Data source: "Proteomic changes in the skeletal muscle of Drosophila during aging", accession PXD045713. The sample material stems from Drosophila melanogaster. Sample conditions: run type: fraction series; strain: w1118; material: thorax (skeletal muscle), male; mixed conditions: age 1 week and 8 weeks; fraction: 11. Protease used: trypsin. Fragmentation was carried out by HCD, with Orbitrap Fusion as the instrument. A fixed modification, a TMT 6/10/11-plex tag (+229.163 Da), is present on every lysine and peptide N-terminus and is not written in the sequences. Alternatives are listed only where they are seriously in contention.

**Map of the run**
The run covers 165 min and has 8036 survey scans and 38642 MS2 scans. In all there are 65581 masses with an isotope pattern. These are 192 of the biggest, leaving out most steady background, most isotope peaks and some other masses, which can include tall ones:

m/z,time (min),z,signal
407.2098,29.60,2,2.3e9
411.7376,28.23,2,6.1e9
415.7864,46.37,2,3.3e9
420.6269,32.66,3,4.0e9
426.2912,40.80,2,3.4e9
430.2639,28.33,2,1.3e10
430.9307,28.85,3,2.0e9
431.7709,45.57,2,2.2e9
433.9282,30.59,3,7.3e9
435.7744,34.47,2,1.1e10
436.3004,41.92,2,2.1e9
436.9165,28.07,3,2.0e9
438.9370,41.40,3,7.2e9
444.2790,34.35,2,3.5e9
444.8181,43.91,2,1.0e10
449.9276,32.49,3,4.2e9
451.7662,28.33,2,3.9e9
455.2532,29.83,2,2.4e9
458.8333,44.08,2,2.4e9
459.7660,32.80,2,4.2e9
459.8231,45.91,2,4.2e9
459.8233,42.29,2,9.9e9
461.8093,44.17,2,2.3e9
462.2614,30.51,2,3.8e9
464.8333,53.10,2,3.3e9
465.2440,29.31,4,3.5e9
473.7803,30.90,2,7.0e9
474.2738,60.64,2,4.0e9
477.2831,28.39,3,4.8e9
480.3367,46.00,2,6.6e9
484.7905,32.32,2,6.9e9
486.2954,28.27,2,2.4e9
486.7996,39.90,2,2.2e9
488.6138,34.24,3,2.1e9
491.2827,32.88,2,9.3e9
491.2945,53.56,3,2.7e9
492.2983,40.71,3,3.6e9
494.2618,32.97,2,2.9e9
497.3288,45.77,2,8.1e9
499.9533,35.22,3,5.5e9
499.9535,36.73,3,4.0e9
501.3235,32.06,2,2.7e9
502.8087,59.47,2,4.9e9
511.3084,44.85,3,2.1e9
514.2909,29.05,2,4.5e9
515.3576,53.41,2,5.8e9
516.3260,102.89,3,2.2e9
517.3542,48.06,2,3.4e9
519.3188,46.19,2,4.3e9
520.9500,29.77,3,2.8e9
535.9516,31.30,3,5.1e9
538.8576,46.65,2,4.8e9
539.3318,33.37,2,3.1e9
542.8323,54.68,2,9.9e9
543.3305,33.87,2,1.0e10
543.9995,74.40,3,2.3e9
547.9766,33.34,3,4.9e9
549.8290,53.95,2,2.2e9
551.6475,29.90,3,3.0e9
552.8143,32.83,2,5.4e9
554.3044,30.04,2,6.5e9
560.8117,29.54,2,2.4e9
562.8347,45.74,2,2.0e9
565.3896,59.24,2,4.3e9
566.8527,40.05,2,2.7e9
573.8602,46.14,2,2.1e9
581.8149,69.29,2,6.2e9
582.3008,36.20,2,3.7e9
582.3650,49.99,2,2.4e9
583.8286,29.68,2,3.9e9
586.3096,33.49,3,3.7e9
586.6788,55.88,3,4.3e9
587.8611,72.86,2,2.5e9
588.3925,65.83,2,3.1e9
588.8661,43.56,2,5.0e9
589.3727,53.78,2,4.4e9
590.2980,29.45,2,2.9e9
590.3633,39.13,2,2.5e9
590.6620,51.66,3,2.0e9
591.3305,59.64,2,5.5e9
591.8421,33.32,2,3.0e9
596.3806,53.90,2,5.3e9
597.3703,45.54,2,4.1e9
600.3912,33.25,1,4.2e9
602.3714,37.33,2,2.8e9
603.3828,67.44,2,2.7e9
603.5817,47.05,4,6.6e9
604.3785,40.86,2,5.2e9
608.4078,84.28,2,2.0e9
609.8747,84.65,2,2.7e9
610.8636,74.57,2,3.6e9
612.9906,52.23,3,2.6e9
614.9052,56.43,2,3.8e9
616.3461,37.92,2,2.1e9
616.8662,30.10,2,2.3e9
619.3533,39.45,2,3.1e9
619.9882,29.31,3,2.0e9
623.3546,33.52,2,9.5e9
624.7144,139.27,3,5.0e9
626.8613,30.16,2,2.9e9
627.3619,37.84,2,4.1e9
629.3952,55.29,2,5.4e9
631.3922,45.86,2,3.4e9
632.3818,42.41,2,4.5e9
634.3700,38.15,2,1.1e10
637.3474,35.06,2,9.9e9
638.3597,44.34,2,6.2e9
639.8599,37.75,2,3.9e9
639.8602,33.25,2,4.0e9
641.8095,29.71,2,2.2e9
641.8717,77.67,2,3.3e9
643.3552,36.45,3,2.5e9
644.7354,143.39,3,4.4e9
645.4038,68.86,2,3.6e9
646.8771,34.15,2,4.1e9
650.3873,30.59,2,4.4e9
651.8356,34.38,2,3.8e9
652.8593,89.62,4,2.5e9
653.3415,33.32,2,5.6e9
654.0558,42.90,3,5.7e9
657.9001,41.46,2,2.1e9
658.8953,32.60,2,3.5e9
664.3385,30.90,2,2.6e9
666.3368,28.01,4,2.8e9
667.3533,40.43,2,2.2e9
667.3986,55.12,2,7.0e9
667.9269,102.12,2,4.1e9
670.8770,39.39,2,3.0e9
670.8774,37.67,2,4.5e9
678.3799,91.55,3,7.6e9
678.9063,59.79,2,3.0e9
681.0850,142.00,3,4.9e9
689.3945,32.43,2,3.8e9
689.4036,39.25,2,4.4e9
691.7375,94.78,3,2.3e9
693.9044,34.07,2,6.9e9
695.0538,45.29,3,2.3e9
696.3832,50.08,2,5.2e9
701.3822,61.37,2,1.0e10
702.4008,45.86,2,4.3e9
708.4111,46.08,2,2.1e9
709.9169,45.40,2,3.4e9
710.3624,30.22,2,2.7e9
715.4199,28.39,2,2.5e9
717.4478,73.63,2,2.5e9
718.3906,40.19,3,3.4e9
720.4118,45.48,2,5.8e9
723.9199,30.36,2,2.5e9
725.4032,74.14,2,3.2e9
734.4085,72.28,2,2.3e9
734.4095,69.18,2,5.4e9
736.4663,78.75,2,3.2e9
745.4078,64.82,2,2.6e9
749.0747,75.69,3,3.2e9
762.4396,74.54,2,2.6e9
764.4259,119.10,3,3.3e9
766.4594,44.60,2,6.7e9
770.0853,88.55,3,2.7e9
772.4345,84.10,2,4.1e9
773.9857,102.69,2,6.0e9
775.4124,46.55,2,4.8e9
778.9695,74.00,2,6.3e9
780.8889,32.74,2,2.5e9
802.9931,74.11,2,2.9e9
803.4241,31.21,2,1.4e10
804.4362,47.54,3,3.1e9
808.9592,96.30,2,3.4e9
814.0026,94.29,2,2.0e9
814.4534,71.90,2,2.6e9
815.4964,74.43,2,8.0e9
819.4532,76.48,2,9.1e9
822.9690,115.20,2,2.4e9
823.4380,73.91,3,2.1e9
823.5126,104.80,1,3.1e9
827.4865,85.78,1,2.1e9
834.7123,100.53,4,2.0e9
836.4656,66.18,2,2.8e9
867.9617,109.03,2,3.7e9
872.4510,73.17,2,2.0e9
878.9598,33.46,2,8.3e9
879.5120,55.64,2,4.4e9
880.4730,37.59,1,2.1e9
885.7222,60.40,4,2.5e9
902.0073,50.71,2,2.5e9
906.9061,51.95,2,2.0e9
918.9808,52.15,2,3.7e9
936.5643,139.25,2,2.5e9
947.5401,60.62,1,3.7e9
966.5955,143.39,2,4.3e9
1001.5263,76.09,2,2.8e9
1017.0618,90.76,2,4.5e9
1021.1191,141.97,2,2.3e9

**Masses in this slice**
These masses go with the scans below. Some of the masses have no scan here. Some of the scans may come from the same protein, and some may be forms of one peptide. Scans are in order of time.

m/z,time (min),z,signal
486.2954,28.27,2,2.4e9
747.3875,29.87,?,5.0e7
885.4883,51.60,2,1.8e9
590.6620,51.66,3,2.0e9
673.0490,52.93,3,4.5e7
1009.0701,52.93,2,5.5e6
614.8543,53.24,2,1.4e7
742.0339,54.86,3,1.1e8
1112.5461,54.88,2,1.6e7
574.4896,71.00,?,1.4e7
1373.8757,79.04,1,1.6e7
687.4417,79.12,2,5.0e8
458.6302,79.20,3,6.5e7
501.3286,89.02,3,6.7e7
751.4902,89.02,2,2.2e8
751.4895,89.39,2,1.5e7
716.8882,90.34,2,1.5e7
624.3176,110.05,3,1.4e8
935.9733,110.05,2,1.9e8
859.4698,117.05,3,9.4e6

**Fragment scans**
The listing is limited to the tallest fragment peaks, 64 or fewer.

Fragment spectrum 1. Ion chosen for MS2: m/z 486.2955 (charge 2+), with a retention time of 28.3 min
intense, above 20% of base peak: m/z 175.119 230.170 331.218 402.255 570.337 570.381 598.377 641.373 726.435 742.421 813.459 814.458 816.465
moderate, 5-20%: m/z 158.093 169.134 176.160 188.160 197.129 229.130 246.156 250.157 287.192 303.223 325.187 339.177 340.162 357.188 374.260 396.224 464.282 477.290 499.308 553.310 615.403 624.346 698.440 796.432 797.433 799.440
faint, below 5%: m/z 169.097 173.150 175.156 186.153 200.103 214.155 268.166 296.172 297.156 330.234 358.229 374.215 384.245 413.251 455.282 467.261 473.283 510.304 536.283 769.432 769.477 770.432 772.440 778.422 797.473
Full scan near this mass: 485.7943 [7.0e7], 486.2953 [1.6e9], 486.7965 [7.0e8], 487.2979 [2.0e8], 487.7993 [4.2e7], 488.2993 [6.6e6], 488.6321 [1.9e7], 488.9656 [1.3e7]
Leading candidate: TAPVQAR 0.99
From: Coiled-coil-helix-coiled-coil-helix domain containing 2, isoform A (Chchd2, Q9VX77)
Matched peaks:
* 158.093 = y(1)-NH3
* 169.097 = int(AP)
* 169.134 = int(PV-CO)
* 175.119 = y(1)
* 197.129 = int(PV)
* 200.103 = int(QA)
* 229.130 = y(2)-NH3
* 230.170 = tag ion
* 246.156 = y(2)
* 268.166 = int(APV)
* 303.223 = a(1)
* 325.187 = int(PVQ)
* 331.218 = b(1)
* 357.188 = y(3)-NH3
* 374.215 = y(3)
* 374.260 = a(2)
* 384.245 = b(2)-H2O
* 396.224 = int(APVQ)
* 402.255 = b(2)
* 473.283 = y(4)
* 477.290 = precursor-H2O²⁺
* 499.308 = b(3)
* 553.310 = y(5)-NH3
* 570.337 = y(5)
* 570.381 = a(4)
* 598.377 = b(4)
* 624.346 = y(6)-NH3
* 641.373 = y(6)
* 698.440 = a(5)
* 726.435 = b(5)
* 769.477 = a(6)
* 797.473 = b(6)

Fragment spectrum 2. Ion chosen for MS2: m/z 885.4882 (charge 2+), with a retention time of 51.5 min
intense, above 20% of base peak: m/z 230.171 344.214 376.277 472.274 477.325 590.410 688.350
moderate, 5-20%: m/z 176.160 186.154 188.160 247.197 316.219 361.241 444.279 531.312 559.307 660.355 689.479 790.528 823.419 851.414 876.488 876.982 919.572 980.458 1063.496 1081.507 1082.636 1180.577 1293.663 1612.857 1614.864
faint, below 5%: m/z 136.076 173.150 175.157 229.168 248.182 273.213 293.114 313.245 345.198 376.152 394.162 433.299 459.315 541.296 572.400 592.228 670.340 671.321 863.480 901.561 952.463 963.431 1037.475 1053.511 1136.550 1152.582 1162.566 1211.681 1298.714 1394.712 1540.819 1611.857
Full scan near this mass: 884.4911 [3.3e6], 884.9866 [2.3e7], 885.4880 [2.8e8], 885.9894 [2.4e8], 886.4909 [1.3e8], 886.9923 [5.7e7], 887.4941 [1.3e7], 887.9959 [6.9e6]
Leading candidate: NQSEYETVLTK 0.99
From: V-type proton ATPase subunit E (Vha26, P54611)
Matched peaks:
* 136.076 = immonium Y
* 230.171 = tag ion
* 293.114 = int(EY)
* 316.219 = a(1)
* 344.214 = b(1)
* 376.152 = int(YET-H2O)
* 376.277 = y(1)
* 394.162 = int(YET)
* 444.279 = a(2)
* 459.315 = y(2)-H2O
* 472.274 = b(2)
* 477.325 = y(2)
* 531.312 = a(3)
* 541.296 = b(3)-H2O
* 559.307 = b(3)
* 572.400 = y(3)-H2O
* 590.410 = y(3)
* 660.355 = a(4)
* 670.340 = b(4)-H2O
* 671.321 = b(4)-NH3
* 688.350 = b(4)
* 689.479 = y(4)
* 790.528 = y(5)
* 823.419 = a(5)
* 851.414 = b(5)
* 876.488 = precursor-H2O²⁺
* 876.982 = precursor-NH3²⁺
* 901.561 = y(6)-H2O
* 919.572 = y(6)
* 952.463 = a(6)
* 963.431 = b(6)-NH3
* 980.458 = b(6)
* 1053.511 = a(7)
* 1063.496 = b(7)-H2O
* 1081.507 = b(7)
* 1082.636 = y(7)
* 1152.582 = a(8)
* 1162.566 = b(8)-H2O
* 1180.577 = b(8)
* 1211.681 = y(8)
* 1293.663 = b(9)
* 1298.714 = y(9)
* 1394.712 = b(10)

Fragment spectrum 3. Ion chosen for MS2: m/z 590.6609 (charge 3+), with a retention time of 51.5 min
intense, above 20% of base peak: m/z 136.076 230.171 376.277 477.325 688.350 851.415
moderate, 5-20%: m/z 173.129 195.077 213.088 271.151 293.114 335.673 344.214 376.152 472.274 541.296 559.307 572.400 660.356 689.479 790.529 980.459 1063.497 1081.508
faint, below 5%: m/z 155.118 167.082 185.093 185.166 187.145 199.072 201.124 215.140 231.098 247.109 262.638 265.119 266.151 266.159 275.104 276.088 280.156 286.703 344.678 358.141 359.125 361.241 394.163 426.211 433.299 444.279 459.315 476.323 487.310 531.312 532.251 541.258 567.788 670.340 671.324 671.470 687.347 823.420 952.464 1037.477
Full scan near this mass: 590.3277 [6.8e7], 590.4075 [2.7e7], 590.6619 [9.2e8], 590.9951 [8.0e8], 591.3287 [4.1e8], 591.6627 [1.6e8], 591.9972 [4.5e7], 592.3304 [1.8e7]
Same neutral mass as scan 2, at another charge and at about the same time. Recurring here: that scan's b(4), b(5), b(6), b(7), y(1), y(2), y(4) and y(5).
Leading candidate: NQSEYETVLTK 0.99
From: V-type proton ATPase subunit E (Vha26, P54611)
Matched peaks:
* 136.076 = immonium Y
* 173.129 = int(TV-CO)
* 187.145 = int(LT-CO)
* 201.124 = int(TV)
* 213.088 = int(ET-H2O)
* 215.140 = int(LT)
* 230.171 = tag ion
* 231.098 = int(ET)
* 265.119 = int(EY-CO)
* 275.104 = int(EY-H2O)
* 286.703 = y(3)-H2O²⁺
* 293.114 = int(EY)
* 344.214 = b(1)
* 376.152 = int(YET-H2O)
* 376.277 = y(1)
* 394.163 = int(YET)
* 444.279 = a(2)
* 459.315 = y(2)-H2O
* 472.274 = b(2)
* 477.325 = y(2)
* 531.312 = a(3)
* 541.296 = b(3)-H2O
* 559.307 = b(3)
* 572.400 = y(3)-H2O
* 660.356 = a(4)
* 670.340 = b(4)-H2O
* 671.324 = b(4)-NH3
* 671.470 = y(4)-H2O
* 688.350 = b(4)
* 689.479 = y(4)
* 790.529 = y(5)
* 823.420 = a(5)
* 851.415 = b(5)
* 952.464 = a(6)
* 980.459 = b(6)
* 1063.497 = b(7)-H2O
* 1081.508 = b(7)

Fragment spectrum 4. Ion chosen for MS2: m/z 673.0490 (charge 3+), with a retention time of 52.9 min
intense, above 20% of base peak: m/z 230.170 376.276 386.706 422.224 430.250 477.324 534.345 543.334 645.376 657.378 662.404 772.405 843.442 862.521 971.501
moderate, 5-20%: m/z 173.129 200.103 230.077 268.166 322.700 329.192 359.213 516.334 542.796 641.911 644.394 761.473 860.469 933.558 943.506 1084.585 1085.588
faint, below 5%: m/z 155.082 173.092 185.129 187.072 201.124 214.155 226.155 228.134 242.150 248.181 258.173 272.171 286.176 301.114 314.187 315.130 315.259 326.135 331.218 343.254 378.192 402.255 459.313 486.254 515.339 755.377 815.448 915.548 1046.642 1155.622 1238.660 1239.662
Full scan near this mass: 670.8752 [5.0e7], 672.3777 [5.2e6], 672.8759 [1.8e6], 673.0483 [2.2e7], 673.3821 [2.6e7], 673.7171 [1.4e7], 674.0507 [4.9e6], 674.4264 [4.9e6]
Leading candidate: EAINDAQLATVQGTK 0.99
From: Transcription elongation factor S-II (TfIIS, P20232)
Matched peaks:
* 155.082 = int(AT-H2O)
* 173.092 = int(AT)
* 173.129 = int(TV-CO)
* 185.129 = int(AI)
* 187.072 = int(DA)
* 200.103 = int(AQ)
* 201.124 = int(TV)
* 214.155 = int(QL-CO)
* 228.134 = int(IN)
* 230.077 = int(ND)
* 230.170 = tag ion
* 242.150 = int(QL)
* 268.166 = int(LAT-H2O)
* 286.176 = int(LAT)
* 301.114 = int(NDA)
* 315.130 = int(DAQ)
* 322.700 = y(4)-H2O²⁺
* 331.218 = a(1)
* 359.213 = b(1)
* 376.276 = y(1)
* 402.255 = a(2)
* 430.250 = b(2)
* 459.313 = y(2)-H2O
* 477.324 = y(2)
* 515.339 = a(3)
* 516.334 = y(3)-H2O
* 534.345 = y(3)
* 543.334 = b(3)
* 644.394 = y(4)-H2O
* 645.376 = y(4)-NH3
* 657.378 = b(4)
* 662.404 = y(4)
* 755.377 = b(5)-NH3
* 761.473 = y(5)
* 772.405 = b(5)
* 815.448 = a(6)
* 843.442 = b(6)
* 862.521 = y(6)
* 915.548 = y(7)-H2O
* 933.558 = y(7)
* 943.506 = a(7)
* 971.501 = b(7)
* 1046.642 = y(8)
* 1084.585 = b(8)
* 1085.588 = b(8)+i
* 1155.622 = b(9)
* 1238.660 = b(10)-H2O
* 1239.662 = b(10)-H2O+i

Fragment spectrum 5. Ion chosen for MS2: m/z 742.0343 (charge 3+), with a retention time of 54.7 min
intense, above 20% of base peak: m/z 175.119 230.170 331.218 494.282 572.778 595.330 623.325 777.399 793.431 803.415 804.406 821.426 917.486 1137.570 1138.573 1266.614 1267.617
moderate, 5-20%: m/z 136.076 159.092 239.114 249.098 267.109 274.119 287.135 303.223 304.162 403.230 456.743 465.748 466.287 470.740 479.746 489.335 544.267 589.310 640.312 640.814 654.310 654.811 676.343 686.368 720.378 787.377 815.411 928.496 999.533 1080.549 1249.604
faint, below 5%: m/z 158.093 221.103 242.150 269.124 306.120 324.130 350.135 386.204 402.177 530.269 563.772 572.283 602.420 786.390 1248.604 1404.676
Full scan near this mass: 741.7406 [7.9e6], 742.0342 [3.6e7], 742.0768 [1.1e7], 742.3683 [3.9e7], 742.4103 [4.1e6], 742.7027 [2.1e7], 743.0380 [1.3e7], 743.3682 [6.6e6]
Leading candidate: TYEPTHEGYIQSWVER 0.99
From: Dipeptidyl peptidase 3 (DppIII, Q9VHR8)
Matched peaks:
* 136.076 = immonium Y
* 158.093 = y(1)-NH3
* 159.092 = immonium W
* 175.119 = y(1)
* 221.103 = int(TH-H2O)
* 230.170 = tag ion
* 239.114 = int(TH)
* 242.150 = int(IQ)
* 249.098 = int(HE-H2O)
* 267.109 = int(HE)
* 274.119 = int(SW)
* 287.135 = y(2)-NH3
* 303.223 = a(1)
* 304.162 = y(2)
* 306.120 = int(HEG-H2O)
* 324.130 = int(HEG)
* 331.218 = b(1)
* 350.135 = int(EGY)
* 386.204 = y(3)-NH3
* 402.177 = int(QSW)
* 403.230 = y(3)
* 466.287 = a(2)
* 470.740 = b(6)-H2O²⁺
* 479.746 = b(6)²⁺
* 494.282 = b(2)
* 544.267 = b(7)²⁺
* 563.772 = b(8)-H2O²⁺
* 572.283 = y(4)-NH3
* 572.778 = b(8)²⁺
* 589.310 = y(4)
* 595.330 = a(3)
* 623.325 = b(3)
* 654.310 = b(9)²⁺
* 654.811 = b(9)²⁺+i
* 676.343 = y(5)
* 720.378 = b(4)
* 786.390 = y(6)-H2O
* 787.377 = y(6)-NH3
* 793.431 = a(5)
* 803.415 = b(5)-H2O
* 804.406 = y(6)
* 821.426 = b(5)
* 917.486 = y(7)
* 1080.549 = y(8)
* 1137.570 = y(9)
* 1138.573 = y(9)+i
* 1248.604 = y(10)-H2O
* 1249.604 = y(10)-H2O+i
* 1266.614 = y(10)
* 1267.617 = y(10)+i

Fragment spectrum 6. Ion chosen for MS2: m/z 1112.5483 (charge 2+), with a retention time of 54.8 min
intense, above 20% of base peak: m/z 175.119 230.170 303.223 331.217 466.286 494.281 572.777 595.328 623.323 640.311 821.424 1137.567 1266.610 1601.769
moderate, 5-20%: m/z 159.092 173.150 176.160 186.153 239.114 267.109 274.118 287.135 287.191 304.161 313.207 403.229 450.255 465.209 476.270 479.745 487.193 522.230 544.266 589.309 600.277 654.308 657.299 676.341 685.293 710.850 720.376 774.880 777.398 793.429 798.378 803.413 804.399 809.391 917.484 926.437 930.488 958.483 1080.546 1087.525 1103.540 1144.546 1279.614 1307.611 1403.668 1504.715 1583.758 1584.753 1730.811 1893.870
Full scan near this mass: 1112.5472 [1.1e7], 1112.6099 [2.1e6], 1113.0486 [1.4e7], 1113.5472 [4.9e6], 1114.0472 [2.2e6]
The same neutral mass as scan 5, in a different charge state and at about the same time. Shared peaks include that scan's y(3), y(4), y(5), y(6), y(7), y(8), y(9) and y(10).
Leading candidate: TYEPTHEGYIQSWVER 0.99
From: Dipeptidyl peptidase 3 (DppIII, Q9VHR8)
Matched peaks:
* 159.092 = immonium W
* 175.119 = y(1)
* 230.170 = tag ion
* 239.114 = int(TH)
* 267.109 = int(HE)
* 274.118 = int(SW)
* 287.135 = y(2)-NH3
* 303.223 = a(1)
* 304.161 = y(2)
* 331.217 = b(1)
* 403.229 = y(3)
* 465.209 = int(EPTH)
* 466.286 = a(2)
* 476.270 = b(2)-H2O
* 487.193 = int(HEGY)
* 494.281 = b(2)
* 522.230 = int(PTHEG)
* 572.777 = b(8)²⁺
* 589.309 = y(4)
* 595.328 = a(3)
* 623.323 = b(3)
* 654.308 = b(9)²⁺
* 676.341 = y(5)
* 685.293 = int(PTHEGY)
* 710.850 = b(10)²⁺
* 720.376 = b(4)
* 774.880 = b(11)²⁺
* 793.429 = a(5)
* 803.413 = b(5)-H2O
* 804.399 = y(6)
* 809.391 = b(12)-H2O²⁺
* 821.424 = b(5)
* 917.484 = y(7)
* 930.488 = a(6)
* 958.483 = b(6)
* 1080.546 = y(8)
* 1087.525 = b(7)
* 1103.540 = precursor-H2O²⁺
* 1137.567 = y(9)
* 1144.546 = b(8)
* 1266.610 = y(10)
* 1279.614 = a(9)
* 1307.611 = b(9)
* 1403.668 = y(11)
* 1504.715 = y(12)
* 1583.758 = y(13)-H2O
* 1584.753 = y(13)-NH3
* 1601.769 = y(13)
* 1730.811 = y(14)
* 1893.870 = y(15)

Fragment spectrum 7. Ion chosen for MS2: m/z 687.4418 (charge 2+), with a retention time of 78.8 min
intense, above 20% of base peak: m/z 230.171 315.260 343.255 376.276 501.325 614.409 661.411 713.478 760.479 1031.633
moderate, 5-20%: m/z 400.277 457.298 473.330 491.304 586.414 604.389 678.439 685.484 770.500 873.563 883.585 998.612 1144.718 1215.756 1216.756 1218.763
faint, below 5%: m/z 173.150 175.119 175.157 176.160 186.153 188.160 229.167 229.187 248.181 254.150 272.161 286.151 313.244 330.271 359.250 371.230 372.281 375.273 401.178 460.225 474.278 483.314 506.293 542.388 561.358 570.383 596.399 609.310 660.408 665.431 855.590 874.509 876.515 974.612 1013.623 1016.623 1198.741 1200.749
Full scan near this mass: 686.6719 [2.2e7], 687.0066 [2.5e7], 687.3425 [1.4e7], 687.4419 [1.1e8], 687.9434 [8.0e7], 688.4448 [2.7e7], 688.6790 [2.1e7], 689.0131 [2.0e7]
Leading candidate: IGTLVGIDK 0.99
From: NADH dehydrogenase [ubiquinone] 1 alpha subcomplex subunit 12 (ND-B17.2, Q9VQD7)
Matched peaks:
* 230.171 = tag ion
* 254.150 = int(GTL-H2O)
* 272.161 = int(GTL)
* 315.260 = a(1)
* 343.255 = b(1)
* 359.250 = y(1)-NH3
* 371.230 = int(GTLV)
* 372.281 = a(2)
* 376.276 = y(1)
* 400.277 = b(2)
* 473.330 = a(3)
* 474.278 = y(2)-NH3
* 483.314 = b(3)-H2O
* 491.304 = y(2)
* 501.325 = b(3)
* 586.414 = a(4)
* 596.399 = b(4)-H2O
* 604.389 = y(3)
* 614.409 = b(4)
* 661.411 = y(4)
* 678.439 = precursor-H2O²⁺
* 685.484 = a(5)
* 713.478 = b(5)
* 760.479 = y(5)
* 770.500 = b(6)
* 855.590 = a(7)
* 873.563 = y(6)
* 883.585 = b(7)
* 974.612 = y(7)
* 998.612 = b(8)
* 1013.623 = y(8)-H2O
* 1031.633 = y(8)

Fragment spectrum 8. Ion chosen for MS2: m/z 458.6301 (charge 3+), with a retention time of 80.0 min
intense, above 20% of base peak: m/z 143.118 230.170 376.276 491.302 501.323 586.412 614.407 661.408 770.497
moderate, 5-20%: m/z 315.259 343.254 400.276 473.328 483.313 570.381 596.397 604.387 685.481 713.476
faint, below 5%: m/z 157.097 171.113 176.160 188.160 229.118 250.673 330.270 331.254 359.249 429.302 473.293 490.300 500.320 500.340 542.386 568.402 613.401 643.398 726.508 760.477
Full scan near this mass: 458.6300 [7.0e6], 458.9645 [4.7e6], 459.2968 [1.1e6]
Same neutral mass as scan 7, in a different charge state. The peaks in common include scan 7's b(4), b(5), b(6), y(1), y(2), y(3), y(4) and y(5).
Leading candidate: IGTLVGIDK 0.99
From: NADH dehydrogenase [ubiquinone] 1 alpha subcomplex subunit 12 (ND-B17.2, Q9VQD7)
Matched peaks:
* 143.118 = int(GI-CO)
* 157.097 = int(VG)
* 171.113 = int(GI)
* 229.118 = int(ID)
* 230.170 = tag ion
* 315.259 = a(1)
* 343.254 = b(1)
* 359.249 = y(1)-NH3
* 376.276 = y(1)
* 400.276 = b(2)
* 473.293 = y(2)-H2O
* 473.328 = a(3)
* 483.313 = b(3)-H2O
* 491.302 = y(2)
* 501.323 = b(3)
* 586.412 = a(4)
* 596.397 = b(4)-H2O
* 604.387 = y(3)
* 614.407 = b(4)
* 643.398 = y(4)-H2O
* 661.408 = y(4)
* 685.481 = a(5)
* 713.476 = b(5)
* 760.477 = y(5)
* 770.497 = b(6)

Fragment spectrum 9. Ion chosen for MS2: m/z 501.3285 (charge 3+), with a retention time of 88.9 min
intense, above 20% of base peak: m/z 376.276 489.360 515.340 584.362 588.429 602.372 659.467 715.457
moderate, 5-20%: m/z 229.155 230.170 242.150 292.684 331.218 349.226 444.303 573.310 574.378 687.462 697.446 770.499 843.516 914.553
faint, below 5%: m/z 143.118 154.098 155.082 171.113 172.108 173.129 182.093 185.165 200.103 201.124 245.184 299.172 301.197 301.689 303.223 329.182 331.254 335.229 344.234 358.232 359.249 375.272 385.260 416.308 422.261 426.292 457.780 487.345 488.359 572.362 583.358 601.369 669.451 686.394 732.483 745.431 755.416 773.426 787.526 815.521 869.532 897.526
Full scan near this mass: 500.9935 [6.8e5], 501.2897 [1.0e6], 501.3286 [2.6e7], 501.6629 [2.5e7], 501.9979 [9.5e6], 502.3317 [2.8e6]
Leading candidate: TIASLQAVIK 0.99
From: Pyridoxal kinase (CG4446, Q6NP32)
Matched peaks:
* 143.118 = int(AV-CO)
* 171.113 = int(AV)
* 172.108 = int(QA-CO)
* 173.129 = int(SL-CO)
* 200.103 = int(QA)
* 201.124 = int(SL)
* 230.170 = tag ion
* 242.150 = int(LQ)
* 245.184 = y(2)²⁺
* 299.172 = int(QAV)
* 303.223 = a(1)
* 329.182 = int(SLQ)
* 331.218 = b(1)
* 359.249 = y(1)-NH3
* 376.276 = y(1)
* 416.308 = a(2)
* 426.292 = b(2)-H2O
* 444.303 = b(2)
* 487.345 = a(3)
* 489.360 = y(2)
* 515.340 = b(3)
* 574.378 = a(4)
* 584.362 = b(4)-H2O
* 588.429 = y(3)
* 602.372 = b(4)
* 659.467 = y(4)
* 687.462 = a(5)
* 697.446 = b(5)-H2O
* 715.457 = b(5)
* 770.499 = y(5)-NH3
* 787.526 = y(5)
* 815.521 = a(6)
* 843.516 = b(6)
* 897.526 = b(7)-NH3
* 914.553 = b(7)

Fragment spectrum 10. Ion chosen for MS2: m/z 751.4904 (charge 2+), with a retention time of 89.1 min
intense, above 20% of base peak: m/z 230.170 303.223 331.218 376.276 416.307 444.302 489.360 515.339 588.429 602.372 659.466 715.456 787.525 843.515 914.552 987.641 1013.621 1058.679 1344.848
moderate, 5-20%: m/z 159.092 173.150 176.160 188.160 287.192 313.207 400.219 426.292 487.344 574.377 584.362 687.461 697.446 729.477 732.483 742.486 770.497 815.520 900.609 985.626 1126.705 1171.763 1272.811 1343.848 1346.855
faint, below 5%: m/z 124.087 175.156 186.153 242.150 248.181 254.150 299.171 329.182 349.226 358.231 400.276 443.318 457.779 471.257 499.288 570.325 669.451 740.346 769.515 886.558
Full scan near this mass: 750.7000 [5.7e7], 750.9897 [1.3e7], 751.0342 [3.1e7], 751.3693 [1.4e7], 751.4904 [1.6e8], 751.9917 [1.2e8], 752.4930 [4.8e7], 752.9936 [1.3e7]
Same neutral mass as scan 9, at another charge and at about the same time. Recurring here: that scan's b(5), b(6), b(7), y(1), y(2), y(3), y(4) and y(5).
Leading candidate: TIASLQAVIK 0.99
From: Pyridoxal kinase (CG4446, Q6NP32)
Matched peaks:
* 230.170 = tag ion
* 242.150 = int(LQ)
* 299.171 = int(QAV)
* 303.223 = a(1)
* 329.182 = int(SLQ)
* 331.218 = b(1)
* 376.276 = y(1)
* 400.219 = int(ASLQ)
* 416.307 = a(2)
* 426.292 = b(2)-H2O
* 444.302 = b(2)
* 487.344 = a(3)
* 489.360 = y(2)
* 515.339 = b(3)
* 574.377 = a(4)
* 584.362 = b(4)-H2O
* 588.429 = y(3)
* 602.372 = b(4)
* 659.466 = y(4)
* 687.461 = a(5)
* 697.446 = b(5)-H2O
* 715.456 = b(5)
* 742.486 = precursor-H2O²⁺
* 770.497 = y(5)-NH3
* 787.525 = y(5)
* 815.520 = a(6)
* 843.515 = b(6)
* 886.558 = a(7)
* 900.609 = y(6)
* 914.552 = b(7)
* 985.626 = a(8)
* 987.641 = y(7)
* 1013.621 = b(8)
* 1058.679 = y(8)
* 1126.705 = b(9)
* 1171.763 = y(9)

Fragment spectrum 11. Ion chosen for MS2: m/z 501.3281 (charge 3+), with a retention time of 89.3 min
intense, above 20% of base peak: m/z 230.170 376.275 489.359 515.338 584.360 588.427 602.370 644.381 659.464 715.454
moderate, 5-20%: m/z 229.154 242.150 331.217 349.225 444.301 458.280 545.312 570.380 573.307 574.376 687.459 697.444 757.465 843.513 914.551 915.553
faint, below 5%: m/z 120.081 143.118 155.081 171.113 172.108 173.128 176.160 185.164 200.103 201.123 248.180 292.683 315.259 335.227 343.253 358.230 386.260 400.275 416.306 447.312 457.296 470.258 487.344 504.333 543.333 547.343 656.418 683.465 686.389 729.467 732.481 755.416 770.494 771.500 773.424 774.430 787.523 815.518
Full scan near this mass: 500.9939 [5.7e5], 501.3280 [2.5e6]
Same precursor as scan 9 and at about the same time. Shared peaks include that scan's b(5), b(6), b(7), y(1), y(2), y(3), y(4) and y(5).
Leading candidate: TIASLQAVIK 0.99
From: Pyridoxal kinase (CG4446, Q6NP32)
Matched peaks:
* 143.118 = int(AV-CO)
* 171.113 = int(AV)
* 172.108 = int(QA-CO)
* 173.128 = int(SL-CO)
* 200.103 = int(QA)
* 201.123 = int(SL)
* 230.170 = tag ion
* 242.150 = int(LQ)
* 331.217 = b(1)
* 376.275 = y(1)
* 416.306 = a(2)
* 444.301 = b(2)
* 487.344 = a(3)
* 489.359 = y(2)
* 515.338 = b(3)
* 574.376 = a(4)
* 584.360 = b(4)-H2O
* 588.427 = y(3)
* 602.370 = b(4)
* 659.464 = y(4)
* 687.459 = a(5)
* 697.444 = b(5)-H2O
* 715.454 = b(5)
* 770.494 = y(5)-NH3
* 787.523 = y(5)
* 815.518 = a(6)
* 843.513 = b(6)
* 914.551 = b(7)
* 915.553 = b(7)+i

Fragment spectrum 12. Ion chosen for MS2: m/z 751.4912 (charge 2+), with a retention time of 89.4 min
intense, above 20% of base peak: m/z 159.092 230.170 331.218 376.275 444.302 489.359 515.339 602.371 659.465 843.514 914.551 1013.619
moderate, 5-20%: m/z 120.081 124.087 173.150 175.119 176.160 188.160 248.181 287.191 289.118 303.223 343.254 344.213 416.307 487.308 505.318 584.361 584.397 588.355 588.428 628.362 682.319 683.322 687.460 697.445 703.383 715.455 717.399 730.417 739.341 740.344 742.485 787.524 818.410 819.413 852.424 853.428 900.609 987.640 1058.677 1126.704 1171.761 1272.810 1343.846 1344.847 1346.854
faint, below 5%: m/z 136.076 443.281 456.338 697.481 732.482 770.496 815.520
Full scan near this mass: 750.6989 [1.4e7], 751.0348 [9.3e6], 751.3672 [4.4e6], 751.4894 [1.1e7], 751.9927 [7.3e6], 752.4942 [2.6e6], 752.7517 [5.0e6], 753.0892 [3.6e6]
Same precursor as scan 10 and at about the same time. The peaks in common include scan 10's y(2), y(3), y(4), y(5), y(6), y(7), y(8) and y(9).
Leading candidate: TIASLQAVIK 0.99
From: Pyridoxal kinase (CG4446, Q6NP32)
Matched peaks:
* 230.170 = tag ion
* 303.223 = a(1)
* 331.218 = b(1)
* 376.275 = y(1)
* 416.307 = a(2)
* 444.302 = b(2)
* 489.359 = y(2)
* 515.339 = b(3)
* 584.361 = b(4)-H2O
* 588.428 = y(3)
* 602.371 = b(4)
* 659.465 = y(4)
* 687.460 = a(5)
* 697.445 = b(5)-H2O
* 715.455 = b(5)
* 742.485 = precursor-H2O²⁺
* 770.496 = y(5)-NH3
* 787.524 = y(5)
* 815.520 = a(6)
* 843.514 = b(6)
* 900.609 = y(6)
* 914.551 = b(7)
* 987.640 = y(7)
* 1013.619 = b(8)
* 1058.677 = y(8)
* 1126.704 = b(9)
* 1171.761 = y(9)

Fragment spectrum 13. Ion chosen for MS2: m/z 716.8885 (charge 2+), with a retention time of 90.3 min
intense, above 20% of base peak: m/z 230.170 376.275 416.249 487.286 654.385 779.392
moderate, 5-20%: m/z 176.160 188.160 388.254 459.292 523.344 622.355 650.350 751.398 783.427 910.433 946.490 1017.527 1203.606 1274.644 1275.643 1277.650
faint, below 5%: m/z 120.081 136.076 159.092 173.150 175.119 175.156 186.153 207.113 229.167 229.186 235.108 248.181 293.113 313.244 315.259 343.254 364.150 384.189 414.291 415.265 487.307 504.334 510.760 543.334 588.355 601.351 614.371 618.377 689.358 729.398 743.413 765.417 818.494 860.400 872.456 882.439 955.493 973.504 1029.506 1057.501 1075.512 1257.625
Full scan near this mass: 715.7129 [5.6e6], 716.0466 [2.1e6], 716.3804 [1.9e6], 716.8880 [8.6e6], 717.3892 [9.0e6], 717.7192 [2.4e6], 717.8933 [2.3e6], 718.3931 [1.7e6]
Leading candidate: WAYEMFK 0.99
From: Acetyl-CoA carboxylase, isoform A (Acc, A1Z784)
Matched peaks:
* 120.081 = immonium F
* 136.076 = immonium Y
* 159.092 = immonium W
* 207.113 = int(AY-CO)
* 230.170 = tag ion
* 235.108 = int(AY)
* 293.113 = int(YE)
* 364.150 = int(AYE)
* 376.275 = y(1)
* 388.254 = a(1)
* 416.249 = b(1)
* 459.292 = a(2)
* 487.286 = b(2)
* 523.344 = y(2)
* 622.355 = a(3)
* 650.350 = b(3)
* 654.385 = y(3)
* 751.398 = a(4)
* 765.417 = y(4)-H2O
* 779.392 = b(4)
* 783.427 = y(4)
* 882.439 = a(5)
* 910.433 = b(5)
* 946.490 = y(5)
* 1017.527 = y(6)
* 1029.506 = a(6)
* 1057.501 = b(6)

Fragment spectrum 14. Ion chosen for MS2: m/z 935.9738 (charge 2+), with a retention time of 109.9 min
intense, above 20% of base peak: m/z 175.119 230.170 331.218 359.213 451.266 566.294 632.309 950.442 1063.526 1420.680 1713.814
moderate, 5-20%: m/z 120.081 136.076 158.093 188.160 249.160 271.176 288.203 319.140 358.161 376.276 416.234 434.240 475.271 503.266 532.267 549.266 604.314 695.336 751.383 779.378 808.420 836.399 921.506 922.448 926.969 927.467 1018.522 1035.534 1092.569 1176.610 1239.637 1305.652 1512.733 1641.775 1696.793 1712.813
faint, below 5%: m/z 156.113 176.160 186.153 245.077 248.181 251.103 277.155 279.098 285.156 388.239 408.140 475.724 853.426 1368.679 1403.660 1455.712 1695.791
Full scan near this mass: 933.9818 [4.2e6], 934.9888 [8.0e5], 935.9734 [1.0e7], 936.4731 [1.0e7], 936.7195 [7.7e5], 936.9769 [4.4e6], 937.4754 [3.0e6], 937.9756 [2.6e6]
Leading candidate: EGSEFGNLIEDYIR 0.99
From: adenylate kinase (Cmpk, Q8IGD0)
Matched peaks:
* 120.081 = immonium F
* 136.076 = immonium Y
* 158.093 = y(1)-NH3
* 175.119 = y(1)
* 230.170 = tag ion
* 245.077 = int(ED)
* 249.160 = int(YI-CO)
* 251.103 = int(DY-CO)
* 271.176 = y(2)-NH3
* 277.155 = int(YI)
* 279.098 = int(DY)
* 285.156 = int(GNL)
* 288.203 = y(2)
* 319.140 = int(FGN)
* 331.218 = a(1)
* 358.161 = int(IED)
* 359.213 = b(1)
* 388.239 = a(2)
* 408.140 = int(EDY)
* 416.234 = b(2)
* 434.240 = y(3)-NH3
* 451.266 = y(3)
* 475.271 = a(3)
* 503.266 = b(3)
* 549.266 = y(4)-NH3
* 566.294 = y(4)
* 604.314 = a(4)
* 632.309 = b(4)
* 695.336 = y(5)
* 751.383 = a(5)
* 779.378 = b(5)
* 808.420 = y(6)
* 836.399 = b(6)
* 921.506 = y(7)
* 922.448 = a(7)
* 926.969 = precursor-H2O²⁺
* 927.467 = precursor-NH3²⁺
* 950.442 = b(7)
* 1018.522 = y(8)-NH3
* 1035.534 = a(8)
* 1063.526 = b(8)
* 1092.569 = y(9)
* 1176.610 = b(9)
* 1239.637 = y(10)
* 1305.652 = b(10)
* 1368.679 = y(11)
* 1403.660 = b(11)-NH3
* 1420.680 = b(11)
* 1455.712 = y(12)
* 1512.733 = y(13)

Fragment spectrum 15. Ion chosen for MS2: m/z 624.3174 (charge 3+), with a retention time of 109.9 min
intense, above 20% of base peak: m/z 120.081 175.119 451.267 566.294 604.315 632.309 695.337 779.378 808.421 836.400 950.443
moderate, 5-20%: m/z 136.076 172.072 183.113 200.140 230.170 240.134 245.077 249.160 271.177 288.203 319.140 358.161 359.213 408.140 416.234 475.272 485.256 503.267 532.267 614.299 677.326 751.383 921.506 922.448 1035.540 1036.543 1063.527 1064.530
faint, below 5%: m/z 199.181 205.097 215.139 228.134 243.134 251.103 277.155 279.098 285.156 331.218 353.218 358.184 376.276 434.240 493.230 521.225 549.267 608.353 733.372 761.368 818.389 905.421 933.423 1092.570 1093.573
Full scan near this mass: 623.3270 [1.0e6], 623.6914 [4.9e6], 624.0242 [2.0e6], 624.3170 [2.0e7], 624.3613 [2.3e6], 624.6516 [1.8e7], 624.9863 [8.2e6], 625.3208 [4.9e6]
The same neutral mass as scan 14, in a different charge state and at about the same time. Recurring here: that scan's y(1), y(2), y(3), y(4), y(5), y(6), y(7) and y(9).
Leading candidate: EGSEFGNLIEDYIR 0.99
From: adenylate kinase (Cmpk, Q8IGD0)
Matched peaks:
* 120.081 = immonium F
* 136.076 = immonium Y
* 172.072 = int(GN)
* 175.119 = y(1)
* 200.140 = int(NL-CO)
* 205.097 = int(FG)
* 215.139 = int(IE-CO)
* 228.134 = int(NL)
* 230.170 = tag ion
* 243.134 = int(IE)
* 245.077 = int(ED)
* 249.160 = int(YI-CO)
* 251.103 = int(DY-CO)
* 271.177 = y(2)-NH3
* 277.155 = int(YI)
* 279.098 = int(DY)
* 285.156 = int(GNL)
* 288.203 = y(2)
* 319.140 = int(FGN)
* 331.218 = a(1)
* 358.161 = int(IED)
* 359.213 = b(1)
* 408.140 = int(EDY)
* 416.234 = b(2)
* 434.240 = y(3)-NH3
* 451.267 = y(3)
* 475.272 = a(3)
* 485.256 = b(3)-H2O
* 503.267 = b(3)
* 521.225 = int(IEDY)
* 549.267 = y(4)-NH3
* 566.294 = y(4)
* 604.315 = a(4)
* 614.299 = b(4)-H2O
* 632.309 = b(4)
* 677.326 = y(5)-H2O
* 695.337 = y(5)
* 751.383 = a(5)
* 761.368 = b(5)-H2O
* 779.378 = b(5)
* 808.421 = y(6)
* 818.389 = b(6)-H2O
* 836.400 = b(6)
* 921.506 = y(7)
* 922.448 = a(7)
* 933.423 = b(7)-NH3
* 950.443 = b(7)
* 1035.540 = y(8)
* 1036.543 = y(8)+i
* 1063.527 = b(8)
* 1064.530 = b(8)+i
* 1092.570 = y(9)
* 1093.573 = y(9)+i

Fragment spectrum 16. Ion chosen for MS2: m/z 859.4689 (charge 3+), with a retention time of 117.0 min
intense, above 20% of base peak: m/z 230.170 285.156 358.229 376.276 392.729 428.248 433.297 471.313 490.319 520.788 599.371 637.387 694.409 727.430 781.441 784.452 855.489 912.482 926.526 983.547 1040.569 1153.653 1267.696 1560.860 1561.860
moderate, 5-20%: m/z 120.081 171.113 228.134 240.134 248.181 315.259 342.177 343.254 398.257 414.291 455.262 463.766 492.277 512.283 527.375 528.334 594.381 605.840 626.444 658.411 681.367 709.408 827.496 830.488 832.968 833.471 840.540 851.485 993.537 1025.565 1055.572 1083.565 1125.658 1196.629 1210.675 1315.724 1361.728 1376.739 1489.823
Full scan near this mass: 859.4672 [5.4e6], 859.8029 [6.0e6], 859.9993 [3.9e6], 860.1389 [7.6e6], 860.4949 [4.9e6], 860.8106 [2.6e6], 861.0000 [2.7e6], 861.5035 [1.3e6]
Leading candidate: QLQQGAAGGLGGLGNLMSGFGGK 0.99
From: Signal recognition particle 54 kDa protein (Srp54k, Q9V3D9)
Matched peaks:
* 120.081 = immonium F
* 171.113 = int(GL)
* 228.134 = int(NL)
* 230.170 = tag ion
* 285.156 = int(LGN)
* 342.177 = int(GLGN)
* 358.229 = b(1)
* 376.276 = y(1)
* 433.297 = y(2)
* 471.313 = b(2)
* 490.319 = y(3)
* 599.371 = b(3)
* 637.387 = y(4)
* 694.409 = y(5)
* 727.430 = b(4)
* 781.441 = y(6)
* 784.452 = b(5)
* 827.496 = a(6)
* 855.489 = b(6)
* 912.482 = y(7)
* 926.526 = b(7)
* 983.547 = b(8)
* 1025.565 = y(8)
* 1040.569 = b(9)
* 1125.658 = a(10)
* 1153.653 = b(10)
* 1196.629 = y(10)
* 1210.675 = b(11)
* 1267.696 = b(12)

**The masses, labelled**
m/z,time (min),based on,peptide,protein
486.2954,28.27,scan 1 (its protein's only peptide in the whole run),TAPVQAR,Chchd2 (rests on one peptide)
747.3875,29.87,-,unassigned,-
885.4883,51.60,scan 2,NQSEYETVLTK,Vha26
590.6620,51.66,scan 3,NQSEYETVLTK,Vha26
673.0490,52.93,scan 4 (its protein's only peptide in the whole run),EAINDAQLATVQGTK,TfIIS (rests on one peptide)
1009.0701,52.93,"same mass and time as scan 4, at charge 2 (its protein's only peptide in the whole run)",EAINDAQLATVQGTK,TfIIS (rests on one peptide)
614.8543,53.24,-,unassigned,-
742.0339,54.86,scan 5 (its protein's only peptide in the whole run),TYEPTHEGYIQSWVER,DppIII (rests on one peptide)
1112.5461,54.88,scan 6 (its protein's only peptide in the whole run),TYEPTHEGYIQSWVER,DppIII (rests on one peptide)
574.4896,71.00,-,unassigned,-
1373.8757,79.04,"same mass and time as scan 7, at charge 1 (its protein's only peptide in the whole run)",IGTLVGIDK,ND-B17.2 (rests on one peptide)
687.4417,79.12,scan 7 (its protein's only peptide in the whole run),IGTLVGIDK,ND-B17.2 (rests on one peptide)
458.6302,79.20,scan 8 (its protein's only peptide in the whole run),IGTLVGIDK,ND-B17.2 (rests on one peptide)
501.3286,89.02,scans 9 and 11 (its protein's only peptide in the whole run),TIASLQAVIK,Pyridoxal kinase (Q6NP32) (rests on one peptide)
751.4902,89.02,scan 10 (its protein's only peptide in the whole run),TIASLQAVIK,Pyridoxal kinase (Q6NP32) (rests on one peptide)
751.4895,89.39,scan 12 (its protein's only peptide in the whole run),TIASLQAVIK,Pyridoxal kinase (Q6NP32) (rests on one peptide)
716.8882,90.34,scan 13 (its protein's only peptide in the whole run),WAYEMFK,Acc (rests on one peptide)
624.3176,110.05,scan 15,EGSEFGNLIEDYIR,Cmpk
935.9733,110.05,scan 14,EGSEFGNLIEDYIR,Cmpk
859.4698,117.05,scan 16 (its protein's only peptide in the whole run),QLQQGAAGGLGGLGNLMSGFGGK,Srp54k (rests on one peptide)